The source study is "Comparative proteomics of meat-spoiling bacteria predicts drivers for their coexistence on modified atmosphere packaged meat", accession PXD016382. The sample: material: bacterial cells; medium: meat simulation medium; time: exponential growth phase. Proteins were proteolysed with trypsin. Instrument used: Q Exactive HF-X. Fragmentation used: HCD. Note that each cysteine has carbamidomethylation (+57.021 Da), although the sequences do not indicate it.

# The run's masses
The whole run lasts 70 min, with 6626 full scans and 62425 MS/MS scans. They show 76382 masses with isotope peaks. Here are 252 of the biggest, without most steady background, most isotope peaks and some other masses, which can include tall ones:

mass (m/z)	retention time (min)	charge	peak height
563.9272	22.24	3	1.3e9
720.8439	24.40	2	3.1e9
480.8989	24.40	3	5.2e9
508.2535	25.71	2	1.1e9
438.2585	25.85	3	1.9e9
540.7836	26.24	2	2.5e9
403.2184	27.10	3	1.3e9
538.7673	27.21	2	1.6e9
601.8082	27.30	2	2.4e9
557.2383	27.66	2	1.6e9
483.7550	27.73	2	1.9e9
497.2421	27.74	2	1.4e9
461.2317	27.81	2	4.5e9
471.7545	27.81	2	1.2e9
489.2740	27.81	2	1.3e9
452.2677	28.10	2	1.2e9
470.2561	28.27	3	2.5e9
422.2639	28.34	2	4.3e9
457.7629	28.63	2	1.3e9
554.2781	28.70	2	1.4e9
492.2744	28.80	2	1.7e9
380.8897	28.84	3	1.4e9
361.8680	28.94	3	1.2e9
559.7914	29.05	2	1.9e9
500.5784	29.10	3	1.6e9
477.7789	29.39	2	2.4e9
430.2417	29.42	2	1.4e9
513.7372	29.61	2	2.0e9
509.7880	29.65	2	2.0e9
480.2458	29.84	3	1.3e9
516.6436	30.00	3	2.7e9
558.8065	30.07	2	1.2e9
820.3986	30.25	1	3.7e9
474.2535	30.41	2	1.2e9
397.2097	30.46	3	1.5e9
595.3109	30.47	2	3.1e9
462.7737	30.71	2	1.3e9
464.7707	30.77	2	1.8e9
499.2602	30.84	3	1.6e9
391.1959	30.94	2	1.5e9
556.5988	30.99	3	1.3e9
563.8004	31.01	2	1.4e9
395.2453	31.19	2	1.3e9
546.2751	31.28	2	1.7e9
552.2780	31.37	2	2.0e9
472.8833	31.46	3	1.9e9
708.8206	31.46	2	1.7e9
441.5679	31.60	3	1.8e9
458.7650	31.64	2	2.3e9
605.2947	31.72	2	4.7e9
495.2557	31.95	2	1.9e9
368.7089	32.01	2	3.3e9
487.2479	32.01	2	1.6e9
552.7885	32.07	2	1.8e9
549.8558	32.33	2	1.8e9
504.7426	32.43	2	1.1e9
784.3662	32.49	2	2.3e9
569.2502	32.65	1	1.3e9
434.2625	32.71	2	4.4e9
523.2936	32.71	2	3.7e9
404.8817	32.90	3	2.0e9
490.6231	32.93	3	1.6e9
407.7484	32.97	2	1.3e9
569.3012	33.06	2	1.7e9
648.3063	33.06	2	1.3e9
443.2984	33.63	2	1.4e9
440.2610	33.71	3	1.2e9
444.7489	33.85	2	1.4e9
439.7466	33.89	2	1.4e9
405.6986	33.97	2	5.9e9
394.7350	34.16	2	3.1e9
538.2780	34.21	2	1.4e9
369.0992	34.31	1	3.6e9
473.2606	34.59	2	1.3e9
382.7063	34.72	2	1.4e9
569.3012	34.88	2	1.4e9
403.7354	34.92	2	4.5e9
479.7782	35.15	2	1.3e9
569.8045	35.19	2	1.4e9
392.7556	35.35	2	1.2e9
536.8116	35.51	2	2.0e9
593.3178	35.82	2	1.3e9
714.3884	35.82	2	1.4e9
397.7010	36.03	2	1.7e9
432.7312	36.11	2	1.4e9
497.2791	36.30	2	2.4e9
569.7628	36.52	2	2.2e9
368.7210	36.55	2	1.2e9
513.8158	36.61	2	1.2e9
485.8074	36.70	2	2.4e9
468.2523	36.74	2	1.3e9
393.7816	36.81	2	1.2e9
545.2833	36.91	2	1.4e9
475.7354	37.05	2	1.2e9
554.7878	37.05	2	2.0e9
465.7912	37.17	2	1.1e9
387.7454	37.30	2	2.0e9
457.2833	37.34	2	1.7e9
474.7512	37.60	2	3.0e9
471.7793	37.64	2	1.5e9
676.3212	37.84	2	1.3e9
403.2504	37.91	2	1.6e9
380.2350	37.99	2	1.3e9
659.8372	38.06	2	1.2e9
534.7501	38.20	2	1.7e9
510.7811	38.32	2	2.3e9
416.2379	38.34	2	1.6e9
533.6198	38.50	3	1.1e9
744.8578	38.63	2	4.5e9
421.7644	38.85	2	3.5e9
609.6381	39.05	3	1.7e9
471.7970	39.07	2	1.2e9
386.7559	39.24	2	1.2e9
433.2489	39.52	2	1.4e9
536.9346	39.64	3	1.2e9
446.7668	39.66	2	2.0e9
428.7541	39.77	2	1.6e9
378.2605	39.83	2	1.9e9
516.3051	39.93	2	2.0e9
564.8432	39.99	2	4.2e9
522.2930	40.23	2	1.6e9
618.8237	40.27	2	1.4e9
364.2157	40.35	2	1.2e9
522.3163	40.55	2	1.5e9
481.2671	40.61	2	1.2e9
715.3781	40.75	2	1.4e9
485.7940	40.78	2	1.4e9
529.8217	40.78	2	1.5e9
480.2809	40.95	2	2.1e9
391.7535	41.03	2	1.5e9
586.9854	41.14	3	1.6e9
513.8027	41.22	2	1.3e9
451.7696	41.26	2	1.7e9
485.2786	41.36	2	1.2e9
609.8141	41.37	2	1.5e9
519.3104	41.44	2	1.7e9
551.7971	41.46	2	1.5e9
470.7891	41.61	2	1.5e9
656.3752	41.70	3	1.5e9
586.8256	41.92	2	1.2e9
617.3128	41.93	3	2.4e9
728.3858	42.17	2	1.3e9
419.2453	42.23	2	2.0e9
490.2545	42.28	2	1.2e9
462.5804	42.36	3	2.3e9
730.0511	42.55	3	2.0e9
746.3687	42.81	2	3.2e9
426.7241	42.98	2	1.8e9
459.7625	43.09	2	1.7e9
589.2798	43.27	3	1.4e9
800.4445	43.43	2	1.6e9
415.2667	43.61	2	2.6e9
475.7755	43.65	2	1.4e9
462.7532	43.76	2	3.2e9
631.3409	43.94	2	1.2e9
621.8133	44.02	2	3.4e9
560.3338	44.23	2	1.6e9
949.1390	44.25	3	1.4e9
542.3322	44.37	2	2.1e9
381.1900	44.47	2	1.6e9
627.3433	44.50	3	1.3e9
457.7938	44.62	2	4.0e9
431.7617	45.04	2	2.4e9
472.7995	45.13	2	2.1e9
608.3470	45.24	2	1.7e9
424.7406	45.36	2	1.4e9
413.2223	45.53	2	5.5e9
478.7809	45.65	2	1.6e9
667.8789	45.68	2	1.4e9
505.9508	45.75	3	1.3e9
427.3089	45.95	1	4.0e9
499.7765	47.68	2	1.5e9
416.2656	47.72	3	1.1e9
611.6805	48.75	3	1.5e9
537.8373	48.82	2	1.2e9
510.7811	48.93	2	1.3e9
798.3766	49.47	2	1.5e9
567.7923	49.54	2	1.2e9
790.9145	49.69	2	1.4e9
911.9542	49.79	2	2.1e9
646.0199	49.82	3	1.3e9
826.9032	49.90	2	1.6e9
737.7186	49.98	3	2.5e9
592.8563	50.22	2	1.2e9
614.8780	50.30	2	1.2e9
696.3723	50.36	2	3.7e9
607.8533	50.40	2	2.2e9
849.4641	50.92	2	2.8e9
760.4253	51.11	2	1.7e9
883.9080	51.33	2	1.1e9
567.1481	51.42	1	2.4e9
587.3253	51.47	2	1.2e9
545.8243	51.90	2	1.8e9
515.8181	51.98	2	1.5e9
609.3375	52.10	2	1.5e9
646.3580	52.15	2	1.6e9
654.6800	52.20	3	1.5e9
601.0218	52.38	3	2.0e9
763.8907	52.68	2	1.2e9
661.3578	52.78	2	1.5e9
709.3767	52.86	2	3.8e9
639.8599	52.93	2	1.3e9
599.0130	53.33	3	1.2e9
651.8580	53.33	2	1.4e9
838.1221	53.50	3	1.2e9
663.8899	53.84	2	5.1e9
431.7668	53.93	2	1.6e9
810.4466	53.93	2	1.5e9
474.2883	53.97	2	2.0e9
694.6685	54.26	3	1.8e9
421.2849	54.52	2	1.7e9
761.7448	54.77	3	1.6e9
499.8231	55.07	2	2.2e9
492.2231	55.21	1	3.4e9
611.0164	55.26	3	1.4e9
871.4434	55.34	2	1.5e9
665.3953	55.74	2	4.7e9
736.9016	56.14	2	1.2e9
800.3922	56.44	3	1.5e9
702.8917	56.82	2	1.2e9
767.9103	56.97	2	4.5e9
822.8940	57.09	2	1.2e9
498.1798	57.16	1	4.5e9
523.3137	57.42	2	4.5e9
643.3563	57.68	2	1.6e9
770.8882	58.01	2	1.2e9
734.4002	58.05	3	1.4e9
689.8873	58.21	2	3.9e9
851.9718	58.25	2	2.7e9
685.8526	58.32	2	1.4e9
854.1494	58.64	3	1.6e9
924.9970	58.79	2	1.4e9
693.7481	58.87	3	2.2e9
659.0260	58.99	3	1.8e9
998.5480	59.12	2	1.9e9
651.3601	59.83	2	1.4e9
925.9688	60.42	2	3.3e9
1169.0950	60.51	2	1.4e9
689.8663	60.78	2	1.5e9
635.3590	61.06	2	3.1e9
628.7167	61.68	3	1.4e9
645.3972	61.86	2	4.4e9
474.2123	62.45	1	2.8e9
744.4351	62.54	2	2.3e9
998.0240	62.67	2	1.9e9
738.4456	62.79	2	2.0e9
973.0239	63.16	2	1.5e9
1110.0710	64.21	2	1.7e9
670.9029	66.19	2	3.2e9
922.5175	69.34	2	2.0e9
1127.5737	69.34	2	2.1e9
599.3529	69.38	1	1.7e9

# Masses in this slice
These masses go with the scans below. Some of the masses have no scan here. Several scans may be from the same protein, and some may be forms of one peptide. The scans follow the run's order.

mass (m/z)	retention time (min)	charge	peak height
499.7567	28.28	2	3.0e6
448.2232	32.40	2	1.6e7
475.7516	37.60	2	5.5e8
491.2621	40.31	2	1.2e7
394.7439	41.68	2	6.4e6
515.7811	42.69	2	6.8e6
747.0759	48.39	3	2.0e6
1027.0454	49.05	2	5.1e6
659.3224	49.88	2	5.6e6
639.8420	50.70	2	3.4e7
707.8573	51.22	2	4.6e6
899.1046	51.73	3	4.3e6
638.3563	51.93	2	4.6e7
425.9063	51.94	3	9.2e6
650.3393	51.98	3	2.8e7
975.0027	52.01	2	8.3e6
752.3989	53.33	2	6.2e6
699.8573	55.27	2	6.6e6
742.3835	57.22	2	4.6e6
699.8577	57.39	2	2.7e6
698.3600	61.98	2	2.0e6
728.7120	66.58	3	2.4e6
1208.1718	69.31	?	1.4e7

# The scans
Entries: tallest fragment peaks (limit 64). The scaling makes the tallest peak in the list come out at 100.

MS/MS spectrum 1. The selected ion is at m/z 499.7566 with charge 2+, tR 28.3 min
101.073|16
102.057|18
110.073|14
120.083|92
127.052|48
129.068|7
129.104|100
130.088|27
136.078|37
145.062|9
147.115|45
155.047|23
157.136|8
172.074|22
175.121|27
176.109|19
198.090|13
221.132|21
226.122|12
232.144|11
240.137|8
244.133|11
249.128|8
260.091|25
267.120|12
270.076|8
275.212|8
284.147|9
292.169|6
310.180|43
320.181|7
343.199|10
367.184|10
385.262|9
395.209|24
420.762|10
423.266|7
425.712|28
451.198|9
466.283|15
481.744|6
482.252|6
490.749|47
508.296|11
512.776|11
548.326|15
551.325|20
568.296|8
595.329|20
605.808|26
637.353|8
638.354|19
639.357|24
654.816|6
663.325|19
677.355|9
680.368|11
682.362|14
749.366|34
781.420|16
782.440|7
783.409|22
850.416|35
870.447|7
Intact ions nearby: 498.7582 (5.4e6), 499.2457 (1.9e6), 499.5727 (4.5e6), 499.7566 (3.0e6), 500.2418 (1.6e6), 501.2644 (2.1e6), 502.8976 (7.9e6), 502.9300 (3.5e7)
ID: QSTSSIYGR - 0.99
Peak identities: 175.121 -> y1, 232.144 -> y2, 395.209 -> y3, 508.296 -> y4, 595.329 -> y5, 682.362 -> y6, 783.409 -> y7, 870.447 -> y8, 198.090 -> b2-H2O, 101.073 -> a1, 490.749 -> prec-H2O(2+), 136.078 -> imm(Y)

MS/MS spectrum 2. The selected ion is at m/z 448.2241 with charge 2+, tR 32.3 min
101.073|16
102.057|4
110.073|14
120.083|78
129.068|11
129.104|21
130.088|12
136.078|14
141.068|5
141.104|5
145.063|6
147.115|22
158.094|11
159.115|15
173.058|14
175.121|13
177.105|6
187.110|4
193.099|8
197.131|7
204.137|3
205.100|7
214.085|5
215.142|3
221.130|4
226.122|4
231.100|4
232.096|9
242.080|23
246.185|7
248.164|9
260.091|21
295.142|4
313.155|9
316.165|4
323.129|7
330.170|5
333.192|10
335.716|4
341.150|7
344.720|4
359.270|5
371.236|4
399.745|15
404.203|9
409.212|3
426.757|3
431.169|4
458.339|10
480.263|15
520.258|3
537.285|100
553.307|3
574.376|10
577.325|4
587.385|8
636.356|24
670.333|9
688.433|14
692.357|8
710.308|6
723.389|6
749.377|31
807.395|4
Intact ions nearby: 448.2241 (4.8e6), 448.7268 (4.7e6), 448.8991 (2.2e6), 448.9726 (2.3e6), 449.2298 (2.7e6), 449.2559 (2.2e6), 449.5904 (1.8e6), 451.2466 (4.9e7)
ID: DGSVGFSAR - 0.99
Peak identities: 175.121 -> y1, 333.192 -> y3, 480.263 -> y4, 537.285 -> y5, 636.356 -> y6, 723.389 -> y7, 173.058 -> b2, 260.091 -> b3, 158.094 -> y1-NH3, 316.165 -> y3-NH3, 520.258 -> y5-NH3, 242.080 -> b3-H2O, 341.150 -> b4-H2O, 145.063 -> a2, 232.096 -> a3, 159.115 -> internal SV-CO, 177.105 -> internal GF-CO, 187.110 -> internal SV, 205.100 -> internal GF, 120.083 -> imm(F)

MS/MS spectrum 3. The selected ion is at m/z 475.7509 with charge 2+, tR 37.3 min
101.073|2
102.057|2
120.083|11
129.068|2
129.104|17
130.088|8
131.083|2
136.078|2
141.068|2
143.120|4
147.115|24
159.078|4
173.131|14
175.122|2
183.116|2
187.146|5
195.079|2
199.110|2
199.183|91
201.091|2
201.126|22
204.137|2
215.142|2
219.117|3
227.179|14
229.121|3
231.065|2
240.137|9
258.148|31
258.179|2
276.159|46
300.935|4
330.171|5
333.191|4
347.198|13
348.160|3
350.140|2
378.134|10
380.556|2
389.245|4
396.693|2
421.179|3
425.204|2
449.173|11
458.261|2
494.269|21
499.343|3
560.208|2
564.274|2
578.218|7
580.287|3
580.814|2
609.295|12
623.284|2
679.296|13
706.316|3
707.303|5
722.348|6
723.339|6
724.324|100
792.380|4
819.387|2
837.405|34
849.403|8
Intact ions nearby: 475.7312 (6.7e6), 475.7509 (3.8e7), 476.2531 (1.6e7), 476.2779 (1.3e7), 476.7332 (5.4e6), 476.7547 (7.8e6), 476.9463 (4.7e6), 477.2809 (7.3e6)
ID: DDFAEIIK - 0.75
Peak identities: 147.115 -> y1, 231.065 -> b2, 378.134 -> b3, 449.173 -> b4, 578.218 -> b5, 129.104 -> y1-H2O, 130.088 -> y1-NH3, 560.208 -> b5-H2O, 350.140 -> a3, 421.179 -> a4, 102.057 -> imm(E), 120.083 -> imm(F)

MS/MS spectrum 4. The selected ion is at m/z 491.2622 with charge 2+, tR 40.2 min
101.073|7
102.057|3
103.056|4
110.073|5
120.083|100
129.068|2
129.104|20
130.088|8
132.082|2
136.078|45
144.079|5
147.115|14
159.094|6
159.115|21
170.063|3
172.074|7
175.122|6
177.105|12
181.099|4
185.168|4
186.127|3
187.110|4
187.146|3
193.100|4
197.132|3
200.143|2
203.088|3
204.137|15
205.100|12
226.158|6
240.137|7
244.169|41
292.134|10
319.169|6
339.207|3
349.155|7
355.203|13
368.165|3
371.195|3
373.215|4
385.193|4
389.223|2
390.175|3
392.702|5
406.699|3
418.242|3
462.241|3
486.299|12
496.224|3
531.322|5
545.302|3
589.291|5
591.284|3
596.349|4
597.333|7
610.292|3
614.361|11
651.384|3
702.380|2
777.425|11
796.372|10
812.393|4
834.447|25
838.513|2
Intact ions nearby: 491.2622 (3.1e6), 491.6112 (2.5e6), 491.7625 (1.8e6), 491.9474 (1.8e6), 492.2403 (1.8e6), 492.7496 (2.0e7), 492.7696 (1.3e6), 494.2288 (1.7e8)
ID: FGYQIEPK - 0.99
Peak identities: 147.115 -> y1, 244.169 -> y2, 373.215 -> y3, 486.299 -> y4, 614.361 -> y5, 777.425 -> y6, 834.447 -> y7, 205.100 -> b2, 368.165 -> b3, 496.224 -> b4, 129.104 -> y1-H2O, 130.088 -> y1-NH3, 226.158 -> y2-H2O, 355.203 -> y3-H2O, 596.349 -> y5-H2O, 597.333 -> y5-NH3, 177.105 -> a2, 292.134 -> internal YQ, 349.155 -> internal GYQ, 371.195 -> internal QIE, 462.241 -> internal GYQI, 101.073 -> imm(Q), 102.057 -> imm(E), 120.083 -> imm(F), 136.078 -> imm(Y)

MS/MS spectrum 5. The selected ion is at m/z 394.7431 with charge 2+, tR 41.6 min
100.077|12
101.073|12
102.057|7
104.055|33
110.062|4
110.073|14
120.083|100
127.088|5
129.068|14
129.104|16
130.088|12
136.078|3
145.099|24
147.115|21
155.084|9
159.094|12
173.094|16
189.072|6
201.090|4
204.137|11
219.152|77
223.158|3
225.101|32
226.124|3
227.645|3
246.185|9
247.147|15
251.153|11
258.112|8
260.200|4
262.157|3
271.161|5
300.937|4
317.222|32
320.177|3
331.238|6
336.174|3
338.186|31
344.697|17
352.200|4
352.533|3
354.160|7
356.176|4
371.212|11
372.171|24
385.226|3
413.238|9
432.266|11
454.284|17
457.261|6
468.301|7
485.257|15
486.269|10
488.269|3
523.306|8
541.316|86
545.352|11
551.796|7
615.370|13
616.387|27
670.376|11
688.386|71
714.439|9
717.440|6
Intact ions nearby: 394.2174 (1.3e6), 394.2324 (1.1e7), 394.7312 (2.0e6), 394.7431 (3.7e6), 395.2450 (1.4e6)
ID: ATALWVK - 0.99
Peak identities: 147.115 -> y1, 246.185 -> y2, 432.266 -> y3, 545.352 -> y4, 616.387 -> y5, 717.440 -> y6, 173.094 -> b2, 129.104 -> y1-H2O, 130.088 -> y1-NH3, 155.084 -> b2-H2O, 226.124 -> b3-H2O, 145.099 -> a2, 159.094 -> imm(W)

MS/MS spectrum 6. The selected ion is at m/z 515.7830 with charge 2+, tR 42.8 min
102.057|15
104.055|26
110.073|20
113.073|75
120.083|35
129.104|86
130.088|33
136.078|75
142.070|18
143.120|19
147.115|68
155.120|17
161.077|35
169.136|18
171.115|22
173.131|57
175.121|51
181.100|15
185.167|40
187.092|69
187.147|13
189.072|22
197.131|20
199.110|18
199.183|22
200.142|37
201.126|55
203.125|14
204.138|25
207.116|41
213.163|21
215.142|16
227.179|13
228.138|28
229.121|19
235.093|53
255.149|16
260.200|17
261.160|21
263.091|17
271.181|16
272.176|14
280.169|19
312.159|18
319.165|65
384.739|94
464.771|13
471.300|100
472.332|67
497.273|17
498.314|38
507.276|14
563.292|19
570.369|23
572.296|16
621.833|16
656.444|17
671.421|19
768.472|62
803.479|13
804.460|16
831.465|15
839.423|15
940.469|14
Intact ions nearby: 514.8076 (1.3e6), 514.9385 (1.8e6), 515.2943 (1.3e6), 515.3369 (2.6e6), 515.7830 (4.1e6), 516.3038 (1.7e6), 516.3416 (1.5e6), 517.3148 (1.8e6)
ID: MMPTVPLNK - 0.95
Peak identities: 147.115 -> y1, 261.160 -> y2, 471.300 -> y4, 570.369 -> y5, 671.421 -> y6, 768.472 -> y7, 384.739 -> y7(2+), 263.091 -> b2, 129.104 -> y1-H2O, 130.088 -> y1-NH3, 104.055 -> imm(M)

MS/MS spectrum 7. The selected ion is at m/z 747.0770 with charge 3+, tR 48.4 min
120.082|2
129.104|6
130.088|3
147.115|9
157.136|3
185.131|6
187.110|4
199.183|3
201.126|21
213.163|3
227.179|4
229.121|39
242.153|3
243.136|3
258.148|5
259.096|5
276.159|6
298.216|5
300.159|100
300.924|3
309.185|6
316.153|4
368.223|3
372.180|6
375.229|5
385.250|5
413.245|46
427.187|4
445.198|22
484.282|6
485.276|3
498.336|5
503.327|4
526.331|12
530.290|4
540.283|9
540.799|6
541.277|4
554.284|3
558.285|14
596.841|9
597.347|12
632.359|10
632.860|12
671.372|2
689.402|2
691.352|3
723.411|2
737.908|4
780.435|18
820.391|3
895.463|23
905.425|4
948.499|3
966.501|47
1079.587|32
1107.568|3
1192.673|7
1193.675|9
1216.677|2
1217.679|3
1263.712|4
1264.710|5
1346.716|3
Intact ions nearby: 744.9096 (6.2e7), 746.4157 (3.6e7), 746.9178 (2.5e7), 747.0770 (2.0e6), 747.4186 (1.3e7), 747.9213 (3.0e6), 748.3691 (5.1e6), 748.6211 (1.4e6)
ID: none found

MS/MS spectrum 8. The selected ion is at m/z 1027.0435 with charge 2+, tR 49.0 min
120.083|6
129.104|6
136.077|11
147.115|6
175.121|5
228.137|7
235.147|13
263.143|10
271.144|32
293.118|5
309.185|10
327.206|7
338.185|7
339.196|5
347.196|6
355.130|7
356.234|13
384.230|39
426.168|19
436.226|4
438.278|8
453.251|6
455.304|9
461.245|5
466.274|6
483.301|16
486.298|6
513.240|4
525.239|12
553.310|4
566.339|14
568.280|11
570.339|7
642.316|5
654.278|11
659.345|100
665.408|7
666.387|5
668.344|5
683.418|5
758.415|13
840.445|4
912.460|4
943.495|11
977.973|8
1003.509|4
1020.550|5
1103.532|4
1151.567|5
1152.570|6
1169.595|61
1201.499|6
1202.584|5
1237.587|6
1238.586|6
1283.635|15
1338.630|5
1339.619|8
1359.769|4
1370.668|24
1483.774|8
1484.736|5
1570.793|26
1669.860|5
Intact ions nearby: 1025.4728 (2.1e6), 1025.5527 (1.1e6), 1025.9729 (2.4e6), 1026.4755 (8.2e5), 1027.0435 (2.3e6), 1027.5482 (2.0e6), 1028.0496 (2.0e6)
ID: GVNLVSLSNPEGQVPTNAEK - 0.99
Peak identities: 147.115 -> y1, 347.196 -> y3, 461.245 -> y4, 659.345 -> y6, 758.415 -> y7, 943.495 -> y9, 1169.595 -> y11, 1283.635 -> y12, 1370.668 -> y13, 1570.793 -> y15, 1669.860 -> y16, 271.144 -> b3, 384.230 -> b4, 483.301 -> b5, 683.418 -> b7, 1152.570 -> y11-NH3, 466.274 -> b5-NH3, 553.310 -> b6-NH3, 665.408 -> b7-H2O, 666.387 -> b7-NH3, 129.104 -> a2, 356.234 -> a4, 455.304 -> a5, 228.137 -> internal NL, 327.206 -> internal VNL, 513.240 -> internal PTNAE

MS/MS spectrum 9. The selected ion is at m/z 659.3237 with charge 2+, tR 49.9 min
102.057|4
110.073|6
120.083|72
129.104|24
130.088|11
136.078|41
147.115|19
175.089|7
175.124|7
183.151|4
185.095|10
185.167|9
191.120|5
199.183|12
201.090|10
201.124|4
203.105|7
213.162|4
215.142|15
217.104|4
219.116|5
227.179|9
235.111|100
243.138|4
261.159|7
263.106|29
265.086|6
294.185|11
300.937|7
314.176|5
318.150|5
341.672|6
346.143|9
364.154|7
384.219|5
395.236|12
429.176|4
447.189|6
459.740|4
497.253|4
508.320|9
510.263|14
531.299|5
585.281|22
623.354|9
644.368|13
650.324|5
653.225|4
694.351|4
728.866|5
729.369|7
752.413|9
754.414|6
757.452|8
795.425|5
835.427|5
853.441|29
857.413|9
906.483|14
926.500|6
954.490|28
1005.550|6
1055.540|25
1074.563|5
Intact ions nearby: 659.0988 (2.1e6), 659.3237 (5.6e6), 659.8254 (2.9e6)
ID: DFTTTEDLTFK - 0.99
Peak identities: 147.115 -> y1, 294.185 -> y2, 395.236 -> y3, 508.320 -> y4, 623.354 -> y5, 853.441 -> y7, 954.490 -> y8, 1055.540 -> y9, 263.106 -> b2, 364.154 -> b3, 129.104 -> y1-H2O, 130.088 -> y1-NH3, 835.427 -> y7-H2O, 346.143 -> b3-H2O, 447.189 -> b4-H2O, 235.111 -> a2, 185.095 -> internal TT-H2O, 203.105 -> internal TT, 215.142 -> internal LT, 102.057 -> imm(E), 120.083 -> imm(F)

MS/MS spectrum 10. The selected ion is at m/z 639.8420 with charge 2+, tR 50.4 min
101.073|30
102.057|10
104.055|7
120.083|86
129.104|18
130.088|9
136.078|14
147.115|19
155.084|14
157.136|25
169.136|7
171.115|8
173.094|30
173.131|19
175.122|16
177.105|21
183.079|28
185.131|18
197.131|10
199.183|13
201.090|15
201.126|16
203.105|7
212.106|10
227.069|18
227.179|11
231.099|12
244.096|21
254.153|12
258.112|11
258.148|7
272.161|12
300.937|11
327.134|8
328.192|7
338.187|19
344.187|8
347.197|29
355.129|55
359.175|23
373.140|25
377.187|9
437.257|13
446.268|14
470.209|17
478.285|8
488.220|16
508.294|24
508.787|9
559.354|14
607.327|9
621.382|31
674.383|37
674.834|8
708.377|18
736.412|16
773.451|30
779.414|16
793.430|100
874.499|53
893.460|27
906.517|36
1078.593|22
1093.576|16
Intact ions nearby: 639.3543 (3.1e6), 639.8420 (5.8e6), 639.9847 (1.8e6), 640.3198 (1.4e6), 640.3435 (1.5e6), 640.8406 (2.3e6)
ID: EAGFTVDLVAEK - 0.99
Peak identities: 147.115 -> y1, 347.197 -> y3, 446.268 -> y4, 559.354 -> y5, 674.383 -> y6, 773.451 -> y7, 874.499 -> y8, 1078.593 -> y10, 201.090 -> b2, 258.112 -> b3, 129.104 -> y1-H2O, 130.088 -> y1-NH3, 258.148 -> y2-H2O, 183.079 -> b2-H2O, 488.220 -> b5-H2O, 102.057 -> a1, 173.094 -> a2, 328.192 -> internal VDL, 377.187 -> internal AGFT, 120.083 -> imm(F)

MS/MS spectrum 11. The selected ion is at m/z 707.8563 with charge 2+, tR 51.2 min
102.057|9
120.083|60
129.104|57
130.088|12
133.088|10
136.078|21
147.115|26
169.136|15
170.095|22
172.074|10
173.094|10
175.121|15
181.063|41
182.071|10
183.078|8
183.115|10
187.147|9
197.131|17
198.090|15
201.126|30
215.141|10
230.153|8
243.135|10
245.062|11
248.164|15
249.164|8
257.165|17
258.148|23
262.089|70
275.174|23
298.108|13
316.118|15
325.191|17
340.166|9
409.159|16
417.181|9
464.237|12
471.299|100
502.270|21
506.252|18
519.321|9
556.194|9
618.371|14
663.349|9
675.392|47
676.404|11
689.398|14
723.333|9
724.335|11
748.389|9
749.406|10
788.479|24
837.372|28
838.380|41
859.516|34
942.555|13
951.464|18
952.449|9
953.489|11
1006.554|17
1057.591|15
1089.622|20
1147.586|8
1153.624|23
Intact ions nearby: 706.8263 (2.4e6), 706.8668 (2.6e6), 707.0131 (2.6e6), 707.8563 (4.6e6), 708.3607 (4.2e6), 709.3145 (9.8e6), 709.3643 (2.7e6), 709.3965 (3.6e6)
ID: NM[Oxidation]FM[Oxidation]ALGFPVQK - 0.99
Peak identities: 147.115 -> y1, 275.174 -> y2, 471.299 -> y4, 618.371 -> y5, 675.392 -> y6, 788.479 -> y7, 859.516 -> y8, 1006.554 -> y9, 1153.624 -> y10, 262.089 -> b2, 409.159 -> b3, 556.194 -> b4, 129.104 -> y1-H2O, 130.088 -> y1-NH3, 257.165 -> y2-H2O, 258.148 -> y2-NH3, 942.555 -> y9-CH4SO, 1089.622 -> y10-CH4SO, 198.090 -> b2-CH4SO, 245.062 -> b2-NH3, 169.136 -> internal PV-CO, 197.131 -> internal PV, 325.191 -> internal PVQ, 120.083 -> imm(F)

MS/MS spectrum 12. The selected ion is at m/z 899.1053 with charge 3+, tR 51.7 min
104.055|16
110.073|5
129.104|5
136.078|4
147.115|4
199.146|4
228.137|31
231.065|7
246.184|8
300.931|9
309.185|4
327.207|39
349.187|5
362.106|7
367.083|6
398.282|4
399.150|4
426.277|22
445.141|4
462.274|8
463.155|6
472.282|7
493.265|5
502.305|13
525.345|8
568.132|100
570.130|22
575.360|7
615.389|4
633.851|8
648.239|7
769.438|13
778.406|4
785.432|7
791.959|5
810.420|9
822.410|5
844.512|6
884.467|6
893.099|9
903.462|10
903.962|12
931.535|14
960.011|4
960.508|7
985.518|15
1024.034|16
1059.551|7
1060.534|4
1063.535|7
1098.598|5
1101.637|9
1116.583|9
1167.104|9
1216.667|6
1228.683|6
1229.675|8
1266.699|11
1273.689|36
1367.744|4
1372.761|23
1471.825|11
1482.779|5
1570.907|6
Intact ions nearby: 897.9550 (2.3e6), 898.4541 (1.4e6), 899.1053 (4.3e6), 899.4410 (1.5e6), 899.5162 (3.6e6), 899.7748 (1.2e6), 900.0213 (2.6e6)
ID: DDMTNAGAIWHDTPAITDGHIISSR isolated at M+1 - 0.99
Peak identities: 349.187 -> y3, 462.274 -> y4, 575.360 -> y5, 769.438 -> y7, 884.467 -> y8, 985.518 -> y9, 493.265 -> y9(2+), 1098.598 -> y10, 1266.699 -> y12, 633.851 -> y12(2+), 1367.744 -> y13, 1482.779 -> y14, 810.420 -> y15(2+), 903.462 -> y16(2+), 960.011 -> y17(2+), 1024.034 -> y19(2+), 1059.551 -> y20(2+), 1116.583 -> y21(2+), 1167.104 -> y22(2+), 778.406 -> y22(3+), 231.065 -> b2, 362.106 -> b3, 463.155 -> b4, 648.239 -> b6, 445.141 -> b4-H2O, 893.099 -> prec-NH3(3+), 104.055 -> imm(M), 110.073 -> imm(H), 903.962 -> y16(2+) isotope, 960.508 -> y17(2+) isotope

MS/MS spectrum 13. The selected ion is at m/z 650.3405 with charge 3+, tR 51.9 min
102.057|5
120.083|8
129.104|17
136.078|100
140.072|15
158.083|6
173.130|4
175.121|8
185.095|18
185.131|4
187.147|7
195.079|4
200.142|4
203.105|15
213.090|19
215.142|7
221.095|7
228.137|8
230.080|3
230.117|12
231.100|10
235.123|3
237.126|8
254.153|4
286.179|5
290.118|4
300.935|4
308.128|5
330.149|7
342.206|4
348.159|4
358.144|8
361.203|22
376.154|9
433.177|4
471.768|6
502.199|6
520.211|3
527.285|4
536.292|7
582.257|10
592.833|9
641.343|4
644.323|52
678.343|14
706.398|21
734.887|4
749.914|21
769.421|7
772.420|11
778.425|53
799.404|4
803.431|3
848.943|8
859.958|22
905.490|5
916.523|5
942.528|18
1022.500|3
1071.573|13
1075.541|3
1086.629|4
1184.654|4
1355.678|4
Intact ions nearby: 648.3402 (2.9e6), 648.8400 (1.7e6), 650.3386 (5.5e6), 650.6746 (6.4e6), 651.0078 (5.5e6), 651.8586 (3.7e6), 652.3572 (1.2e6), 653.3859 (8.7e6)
ID: ETYGSLNLEGLKPGEWR - 0.99
Peak identities: 175.121 -> y1, 361.203 -> y2, 644.323 -> y5, 772.420 -> y6, 942.528 -> y8, 471.768 -> y8(2+), 1071.573 -> y9, 536.292 -> y9(2+), 1184.654 -> y10, 592.833 -> y10(2+), 706.398 -> y12(2+), 749.914 -> y13(2+), 778.425 -> y14(2+), 859.958 -> y15(2+), 231.100 -> b2, 527.285 -> y9-H2O(2+), 641.343 -> y11-NH3(2+), 769.421 -> y14-H2O(2+), 213.090 -> b2-H2O, 376.154 -> b3-H2O, 433.177 -> b4-H2O, 520.211 -> b5-H2O, 102.057 -> a1, 203.105 -> a2, 200.142 -> internal LN-CO, 221.095 -> internal YG, 228.137 -> internal LN, 290.118 -> internal YGS-H2O, 308.128 -> internal YGS, 136.078 -> imm(Y)

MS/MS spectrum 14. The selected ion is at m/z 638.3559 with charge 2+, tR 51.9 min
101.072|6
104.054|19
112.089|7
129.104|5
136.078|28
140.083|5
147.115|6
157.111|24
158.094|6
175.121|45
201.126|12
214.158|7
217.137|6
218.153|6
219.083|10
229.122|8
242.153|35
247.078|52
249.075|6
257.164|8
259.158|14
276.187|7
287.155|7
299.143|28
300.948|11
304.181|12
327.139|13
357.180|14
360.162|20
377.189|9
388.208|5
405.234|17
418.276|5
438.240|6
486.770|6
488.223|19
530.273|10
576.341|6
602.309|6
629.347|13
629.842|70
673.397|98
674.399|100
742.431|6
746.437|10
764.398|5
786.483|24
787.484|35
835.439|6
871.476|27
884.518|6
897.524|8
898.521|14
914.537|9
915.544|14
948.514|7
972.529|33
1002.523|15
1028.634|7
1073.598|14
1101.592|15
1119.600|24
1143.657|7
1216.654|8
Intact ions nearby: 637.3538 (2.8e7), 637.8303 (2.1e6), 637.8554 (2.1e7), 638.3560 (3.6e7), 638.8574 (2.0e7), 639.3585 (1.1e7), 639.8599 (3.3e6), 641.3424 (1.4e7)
ID: RFPEVLEMVR - 0.99
Peak identities: 175.121 -> y1, 405.234 -> y3, 746.437 -> y6, 438.240 -> y7(2+), 972.529 -> y8, 486.770 -> y8(2+), 1119.600 -> y9, 304.181 -> b2, 530.273 -> b4, 629.347 -> b5, 742.431 -> b6, 871.476 -> b7, 1002.523 -> b8, 1101.592 -> b9, 157.111 -> y1-H2O, 158.094 -> y1-NH3, 257.164 -> y2-NH3, 388.208 -> y3-NH3, 287.155 -> b2-NH3, 276.187 -> a2, 1073.598 -> a9, 629.842 -> prec-NH3(2+), 104.054 -> imm(M), 112.089 -> imm(R-NH3)
Likely interfering peptide: MDIQLPGTSLAK (2+), giving 147.115 -> y1, 218.153 -> y2, 247.078 -> b2, 360.162 -> b3, 488.223 -> b4, 576.341 -> y6, 673.397 -> y7, 786.483 -> y8, 914.537 -> y9

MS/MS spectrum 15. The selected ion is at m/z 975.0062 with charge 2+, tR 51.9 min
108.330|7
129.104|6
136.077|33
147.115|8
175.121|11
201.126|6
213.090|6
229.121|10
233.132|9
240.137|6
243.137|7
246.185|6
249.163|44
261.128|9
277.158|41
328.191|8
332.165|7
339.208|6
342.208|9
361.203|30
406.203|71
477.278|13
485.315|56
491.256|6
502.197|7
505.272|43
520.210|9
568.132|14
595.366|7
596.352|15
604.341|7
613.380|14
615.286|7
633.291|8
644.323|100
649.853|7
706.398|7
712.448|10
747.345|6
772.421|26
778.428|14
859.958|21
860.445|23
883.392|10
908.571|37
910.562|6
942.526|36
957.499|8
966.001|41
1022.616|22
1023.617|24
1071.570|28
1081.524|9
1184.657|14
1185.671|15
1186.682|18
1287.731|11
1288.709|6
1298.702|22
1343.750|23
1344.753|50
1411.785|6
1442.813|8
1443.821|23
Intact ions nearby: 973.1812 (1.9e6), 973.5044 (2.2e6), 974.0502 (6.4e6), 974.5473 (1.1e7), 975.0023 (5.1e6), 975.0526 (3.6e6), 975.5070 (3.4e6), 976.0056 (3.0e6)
The same neutral mass as scan 13, in a different charge state and at about the same time. Recurring here: that scan's y5, y6, y8, y9, y10, y12(2+), y14(2+) and y15(2+).
ID: ETYGSLNLEGLKPGEWR - 0.99
Peak identities: 175.121 -> y1, 361.203 -> y2, 644.323 -> y5, 772.421 -> y6, 942.526 -> y8, 1071.570 -> y9, 1184.657 -> y10, 1298.702 -> y11, 649.853 -> y11(2+), 1411.785 -> y12, 706.398 -> y12(2+), 778.428 -> y14(2+), 859.958 -> y15(2+), 213.090 -> b2-H2O, 520.210 -> b5-H2O, 633.291 -> b6-H2O, 747.345 -> b7-H2O, 966.001 -> prec-H2O(2+), 136.077 -> imm(Y), 1185.671 -> y10 isotope, 1186.682 -> y10 2nd isotope

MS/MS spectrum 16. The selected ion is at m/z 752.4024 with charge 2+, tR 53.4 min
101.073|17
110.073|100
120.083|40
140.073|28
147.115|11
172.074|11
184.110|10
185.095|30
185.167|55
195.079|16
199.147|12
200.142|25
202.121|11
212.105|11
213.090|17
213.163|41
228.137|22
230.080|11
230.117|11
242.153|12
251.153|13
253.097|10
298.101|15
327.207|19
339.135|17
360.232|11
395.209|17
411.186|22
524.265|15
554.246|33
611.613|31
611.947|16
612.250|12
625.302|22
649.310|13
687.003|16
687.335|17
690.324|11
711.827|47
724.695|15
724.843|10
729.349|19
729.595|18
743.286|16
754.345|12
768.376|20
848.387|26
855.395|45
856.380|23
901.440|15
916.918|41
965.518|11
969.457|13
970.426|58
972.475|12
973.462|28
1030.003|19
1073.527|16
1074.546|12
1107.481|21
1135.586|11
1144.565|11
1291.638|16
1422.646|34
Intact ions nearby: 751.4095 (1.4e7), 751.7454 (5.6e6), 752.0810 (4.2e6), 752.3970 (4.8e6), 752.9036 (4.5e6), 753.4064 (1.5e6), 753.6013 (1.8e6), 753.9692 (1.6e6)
ID: IVFATAYDEYALK - 0.99
Peak identities: 147.115 -> y1, 901.440 -> y7, 972.475 -> y8, 1073.527 -> y9, 1144.565 -> y10, 1291.638 -> y11, 213.163 -> b2, 360.232 -> b3, 185.167 -> a2, 120.083 -> imm(F)

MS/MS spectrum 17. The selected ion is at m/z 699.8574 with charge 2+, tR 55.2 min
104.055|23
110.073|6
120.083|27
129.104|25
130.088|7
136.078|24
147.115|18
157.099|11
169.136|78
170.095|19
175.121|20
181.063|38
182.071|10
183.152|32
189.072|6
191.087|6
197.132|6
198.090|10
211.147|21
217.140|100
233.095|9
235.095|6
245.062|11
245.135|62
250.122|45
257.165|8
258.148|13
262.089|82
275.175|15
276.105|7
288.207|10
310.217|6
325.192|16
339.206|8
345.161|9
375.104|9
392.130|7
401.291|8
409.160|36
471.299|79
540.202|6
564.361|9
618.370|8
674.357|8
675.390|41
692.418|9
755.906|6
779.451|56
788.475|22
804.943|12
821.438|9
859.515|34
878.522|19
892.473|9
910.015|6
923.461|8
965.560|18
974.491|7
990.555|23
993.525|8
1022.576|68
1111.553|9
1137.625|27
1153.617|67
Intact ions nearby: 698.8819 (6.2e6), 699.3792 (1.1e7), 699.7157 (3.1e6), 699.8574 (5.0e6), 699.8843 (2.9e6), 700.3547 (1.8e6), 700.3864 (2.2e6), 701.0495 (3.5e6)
Against scan 11, the neutral mass is about 16.00 Da lighter. The peaks in common include that scan's b3, y1, y2, y4, y5, y6, y7 and y8. Shifted by that mass: that scan's b4 to 540.202, y9 to 990.555, y10 to 1137.625.
ID: NM[Oxidation]FMALGFPVQK - 0.99
Peak identities: 147.115 -> y1, 275.175 -> y2, 471.299 -> y4, 618.370 -> y5, 675.390 -> y6, 788.475 -> y7, 859.515 -> y8, 990.555 -> y9, 1137.625 -> y10, 262.089 -> b2, 409.160 -> b3, 540.202 -> b4, 129.104 -> y1-H2O, 130.088 -> y1-NH3, 257.165 -> y2-H2O, 258.148 -> y2-NH3, 198.090 -> b2-CH4SO, 245.062 -> b2-NH3, 345.161 -> b3-CH4SO, 392.130 -> b3-NH3, 325.192 -> internal PVQ, 104.055 -> imm(M), 120.083 -> imm(F)
Likely interfering peptide: LMMGSVSQYIIR (2+), giving 175.121 -> y1, 245.135 -> b2, 288.207 -> y2, 401.291 -> y3, 564.361 -> y4, 692.418 -> y5, 779.451 -> y6, 878.522 -> y7, 965.560 -> y8, 1022.576 -> y9, 1153.617 -> y10

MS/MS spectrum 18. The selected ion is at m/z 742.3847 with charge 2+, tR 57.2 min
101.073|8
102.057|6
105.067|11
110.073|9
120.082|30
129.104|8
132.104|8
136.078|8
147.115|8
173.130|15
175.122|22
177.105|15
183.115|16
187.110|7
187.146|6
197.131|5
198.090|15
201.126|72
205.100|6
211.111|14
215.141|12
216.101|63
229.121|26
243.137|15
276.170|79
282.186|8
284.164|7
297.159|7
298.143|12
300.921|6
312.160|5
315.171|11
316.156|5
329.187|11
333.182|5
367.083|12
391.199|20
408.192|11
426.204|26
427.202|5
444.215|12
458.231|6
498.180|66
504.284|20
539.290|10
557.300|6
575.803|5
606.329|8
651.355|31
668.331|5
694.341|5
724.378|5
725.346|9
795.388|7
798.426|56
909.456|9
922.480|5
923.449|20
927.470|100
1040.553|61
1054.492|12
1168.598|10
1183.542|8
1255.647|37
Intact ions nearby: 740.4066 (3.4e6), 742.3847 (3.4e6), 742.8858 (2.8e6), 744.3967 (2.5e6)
ID: EVSQIEFFIDTR - 0.99
Peak identities: 175.122 -> y1, 276.170 -> y2, 391.199 -> y3, 504.284 -> y4, 651.355 -> y5, 798.426 -> y6, 927.470 -> y7, 1040.553 -> y8, 1255.647 -> y10, 229.121 -> b2, 316.156 -> b3, 444.215 -> b4, 557.300 -> b5, 909.456 -> y7-H2O, 575.803 -> y9-H2O(2+), 211.111 -> b2-H2O, 298.143 -> b3-H2O, 426.204 -> b4-H2O, 539.290 -> b5-H2O, 668.331 -> b6-H2O, 102.057 -> a1, 201.126 -> a2, 187.110 -> internal VS, 198.090 -> internal SQ-H2O, 215.141 -> internal IE-CO, 216.101 -> internal SQ, 243.137 -> internal IE, 297.159 -> internal VSQ-H2O, 315.171 -> internal VSQ, 329.187 -> internal SQI, 458.231 -> internal SQIE, 101.073 -> imm(Q), 120.082 -> imm(F)

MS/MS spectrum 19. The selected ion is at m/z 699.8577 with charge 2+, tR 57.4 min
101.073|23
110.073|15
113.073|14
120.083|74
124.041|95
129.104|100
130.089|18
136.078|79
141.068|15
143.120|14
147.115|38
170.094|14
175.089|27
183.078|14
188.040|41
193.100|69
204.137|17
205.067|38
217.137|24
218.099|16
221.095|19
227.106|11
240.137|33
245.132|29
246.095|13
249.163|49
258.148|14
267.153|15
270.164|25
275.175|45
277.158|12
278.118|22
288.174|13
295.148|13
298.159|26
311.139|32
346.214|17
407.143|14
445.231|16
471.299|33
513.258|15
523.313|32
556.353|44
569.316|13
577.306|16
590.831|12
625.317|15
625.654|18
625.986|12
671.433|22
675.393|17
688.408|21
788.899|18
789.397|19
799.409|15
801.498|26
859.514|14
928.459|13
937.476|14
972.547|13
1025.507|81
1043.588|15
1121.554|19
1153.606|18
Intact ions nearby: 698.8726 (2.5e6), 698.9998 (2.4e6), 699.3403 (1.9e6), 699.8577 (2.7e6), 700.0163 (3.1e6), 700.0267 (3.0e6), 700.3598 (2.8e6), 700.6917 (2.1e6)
The same precursor as scan 17, but 2 min later. A modification may sit on another residue here, which would move the fragments between the two sites. Shared peaks include that scan's y1, y2, y4, y6 and y8.
ID: NMFM[Oxidation]ALGFPVQK - 0.99
Peak identities: 147.115 -> y1, 275.175 -> y2, 471.299 -> y4, 675.393 -> y6, 859.514 -> y8, 246.095 -> b2, 129.104 -> y1-H2O, 130.089 -> y1-NH3, 258.148 -> y2-NH3, 218.099 -> a2, 101.073 -> imm(Q), 120.083 -> imm(F)

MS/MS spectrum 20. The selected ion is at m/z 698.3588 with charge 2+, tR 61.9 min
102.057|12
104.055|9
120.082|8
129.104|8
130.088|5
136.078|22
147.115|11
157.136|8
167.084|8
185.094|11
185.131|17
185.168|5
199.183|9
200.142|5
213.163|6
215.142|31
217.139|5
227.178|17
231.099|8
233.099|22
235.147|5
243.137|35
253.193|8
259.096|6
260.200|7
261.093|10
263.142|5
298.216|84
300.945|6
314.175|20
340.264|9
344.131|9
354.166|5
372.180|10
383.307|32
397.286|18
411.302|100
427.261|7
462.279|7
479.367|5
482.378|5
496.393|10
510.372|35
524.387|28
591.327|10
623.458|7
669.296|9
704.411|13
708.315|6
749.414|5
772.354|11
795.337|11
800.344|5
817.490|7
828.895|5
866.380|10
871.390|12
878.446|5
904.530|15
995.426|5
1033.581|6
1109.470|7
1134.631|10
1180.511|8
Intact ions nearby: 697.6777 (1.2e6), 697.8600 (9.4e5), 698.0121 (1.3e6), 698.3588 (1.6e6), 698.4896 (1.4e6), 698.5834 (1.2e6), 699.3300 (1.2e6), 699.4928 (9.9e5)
ID: EMTESLLEAMLK isolated at M+1 - 0.99
Peak identities: 147.115 -> y1, 260.200 -> y2, 462.279 -> y4, 591.327 -> y5, 704.411 -> y6, 817.490 -> y7, 904.530 -> y8, 1033.581 -> y9, 1134.631 -> y10, 261.093 -> b2, 129.104 -> y1-H2O, 130.088 -> y1-NH3, 344.131 -> b3-H2O, 102.057 -> a1, 233.099 -> a2, 104.055 -> imm(M)

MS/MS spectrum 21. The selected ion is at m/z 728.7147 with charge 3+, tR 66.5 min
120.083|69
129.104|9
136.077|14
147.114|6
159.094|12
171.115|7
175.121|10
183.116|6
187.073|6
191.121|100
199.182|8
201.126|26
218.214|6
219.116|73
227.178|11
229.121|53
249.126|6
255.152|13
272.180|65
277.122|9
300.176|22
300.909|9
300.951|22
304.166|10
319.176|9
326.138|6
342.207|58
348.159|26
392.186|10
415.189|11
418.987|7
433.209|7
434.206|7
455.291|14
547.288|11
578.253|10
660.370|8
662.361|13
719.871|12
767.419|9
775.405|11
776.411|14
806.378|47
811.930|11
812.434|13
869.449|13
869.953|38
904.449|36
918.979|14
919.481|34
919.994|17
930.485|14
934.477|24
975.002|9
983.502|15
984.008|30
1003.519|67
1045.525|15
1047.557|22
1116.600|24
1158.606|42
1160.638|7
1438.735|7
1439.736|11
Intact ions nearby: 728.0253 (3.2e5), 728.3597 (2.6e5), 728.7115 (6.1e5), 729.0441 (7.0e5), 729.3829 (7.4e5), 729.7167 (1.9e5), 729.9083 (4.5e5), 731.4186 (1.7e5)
ID: AFEVDAIDYILKPFEEER - 0.90
Peak identities: 175.121 -> y1, 304.166 -> y2, 433.209 -> y3, 806.378 -> y6, 934.477 -> y7, 1047.557 -> y8, 1160.638 -> y9, 662.361 -> y10(2+), 1438.735 -> y11, 719.871 -> y11(2+), 776.411 -> y12(2+), 869.449 -> y14(2+), 918.979 -> y15(2+), 983.502 -> y16(2+), 219.116 -> b2, 348.159 -> b3, 811.930 -> b14(2+), 415.189 -> y3-H2O, 767.419 -> y12-H2O(2+), 975.002 -> y16-NH3(2+), 191.121 -> a2, 392.186 -> internal IDY, 120.083 -> imm(F), 136.077 -> imm(Y), 812.434 -> b14(2+) isotope, 984.008 -> y16(2+) isotope, 1439.736 -> y11 isotope
Likely interfering peptide: DILIVEDIIDSGR (2+), giving 229.121 -> b2, 319.176 -> y3, 342.207 -> b3, 434.206 -> y4, 455.291 -> b4, 547.288 -> y5, 660.370 -> y6, 775.405 -> y7, 904.449 -> y8, 1003.519 -> y9, 1116.600 -> y10

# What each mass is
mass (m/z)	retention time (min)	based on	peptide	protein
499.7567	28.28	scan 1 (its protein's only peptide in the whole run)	QSTSSIYGR	GH92 family glycosyl hydrolase (A0AAW9JQT4) (rests on one peptide)
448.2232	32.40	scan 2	DGSVGFSAR	DUF4357 domain-containing protein (A0AAW9K5Y7)
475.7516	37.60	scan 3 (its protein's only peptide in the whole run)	DDFAEIIK (uncertain)	Uncharacterized protein (A0A1D2LHC1), if the peptide is right (rests on one peptide)
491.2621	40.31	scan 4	FGYQIEPK	DUF4357 domain-containing protein (A0AAW9K5Y7)
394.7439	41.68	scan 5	ATALWVK	DUF4357 domain-containing protein (A0AAW9K5Y7)
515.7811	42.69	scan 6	MMPTVPLNK	DUF4357 domain-containing protein (A0AAW9K5Y7)
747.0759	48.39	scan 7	unknown	-
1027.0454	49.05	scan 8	GVNLVSLSNPEGQVPTNAEK	DUF4357 domain-containing protein (A0AAW9K5Y7)
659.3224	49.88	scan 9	DFTTTEDLTFK	DUF4357 domain-containing protein (A0AAW9K5Y7)
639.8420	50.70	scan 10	EAGFTVDLVAEK	Type 1 glutamine amidotransferase domain-containing protein (A0AAW9JMS3)
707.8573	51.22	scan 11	NM[Oxidation]FM[Oxidation]ALGFPVQK	Pseudouridine synthase (A0AAW9KBC3)
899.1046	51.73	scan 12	DDMTNAGAIWHDTPAITDGHIISSR isolated at M+1	Type 1 glutamine amidotransferase domain-containing protein (A0AAW9JMS3)
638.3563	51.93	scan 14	RFPEVLEMVR	Type 1 glutamine amidotransferase domain-containing protein (A0AAW9JMS3)
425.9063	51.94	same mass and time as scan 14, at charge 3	RFPEVLEMVR	Type 1 glutamine amidotransferase domain-containing protein (A0AAW9JMS3)
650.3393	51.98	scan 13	ETYGSLNLEGLKPGEWR	Pseudouridine synthase (A0AAW9KBC3)
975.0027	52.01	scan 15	ETYGSLNLEGLKPGEWR	Pseudouridine synthase (A0AAW9KBC3)
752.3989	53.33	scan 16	IVFATAYDEYALK	LytTR family transcriptional regulator DNA-binding domain-containing protein (A0AAW9K417)
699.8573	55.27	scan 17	NM[Oxidation]FMALGFPVQK	Pseudouridine synthase (A0AAW9KBC3)
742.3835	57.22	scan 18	EVSQIEFFIDTR	DUF4357 domain-containing protein (A0AAW9K5Y7)
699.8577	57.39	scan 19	NMFM[Oxidation]ALGFPVQK	Pseudouridine synthase (A0AAW9KBC3)
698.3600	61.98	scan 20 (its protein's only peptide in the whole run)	EMTESLLEAMLK isolated at M+1	GH92 family glycosyl hydrolase (A0AAW9JQT4) (rests on one peptide)
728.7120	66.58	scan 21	AFEVDAIDYILKPFEEER	LytTR family transcriptional regulator DNA-binding domain-containing protein (A0AAW9K417)
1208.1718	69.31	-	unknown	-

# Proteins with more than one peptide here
- Scans 1 and 20: 2 peptides of GH92 family glycosyl hydrolase (RAK27_10310, A0AAW9JQT4). These scans cover residues 394-405 and 410-418 of its 729 residues.
- Scans 2, 4, 5, 6, 8, 9 and 18: 7 peptides of DUF4357 domain-containing protein (RAK27_13200, A0AAW9K5Y7). These scans cover residues 95-114, 130-137, 157-168, 172-178, 190-207 and 222-232 of its 267 residues.
- Scans 10, 12 and 14: 3 peptides of Type 1 glutamine amidotransferase domain-containing protein (RAK27_04415, A0AAW9JMS3). These scans cover residues 30-41, 84-93 and 131-155 of its 173 residues.
- Scans 11, 13, 15, 17 and 19: 2 peptides of Pseudouridine synthase (RAK27_17460, A0AAW9KBC3). These scans cover residues 192-203 and 207-223 of its 247 residues.
- Scans 16 and 21: 2 peptides of LytTR family transcriptional regulator DNA-binding domain-containing protein (RAK27_17940, A0AAW9K417). These scans cover residues 77-107 of its 244 residues.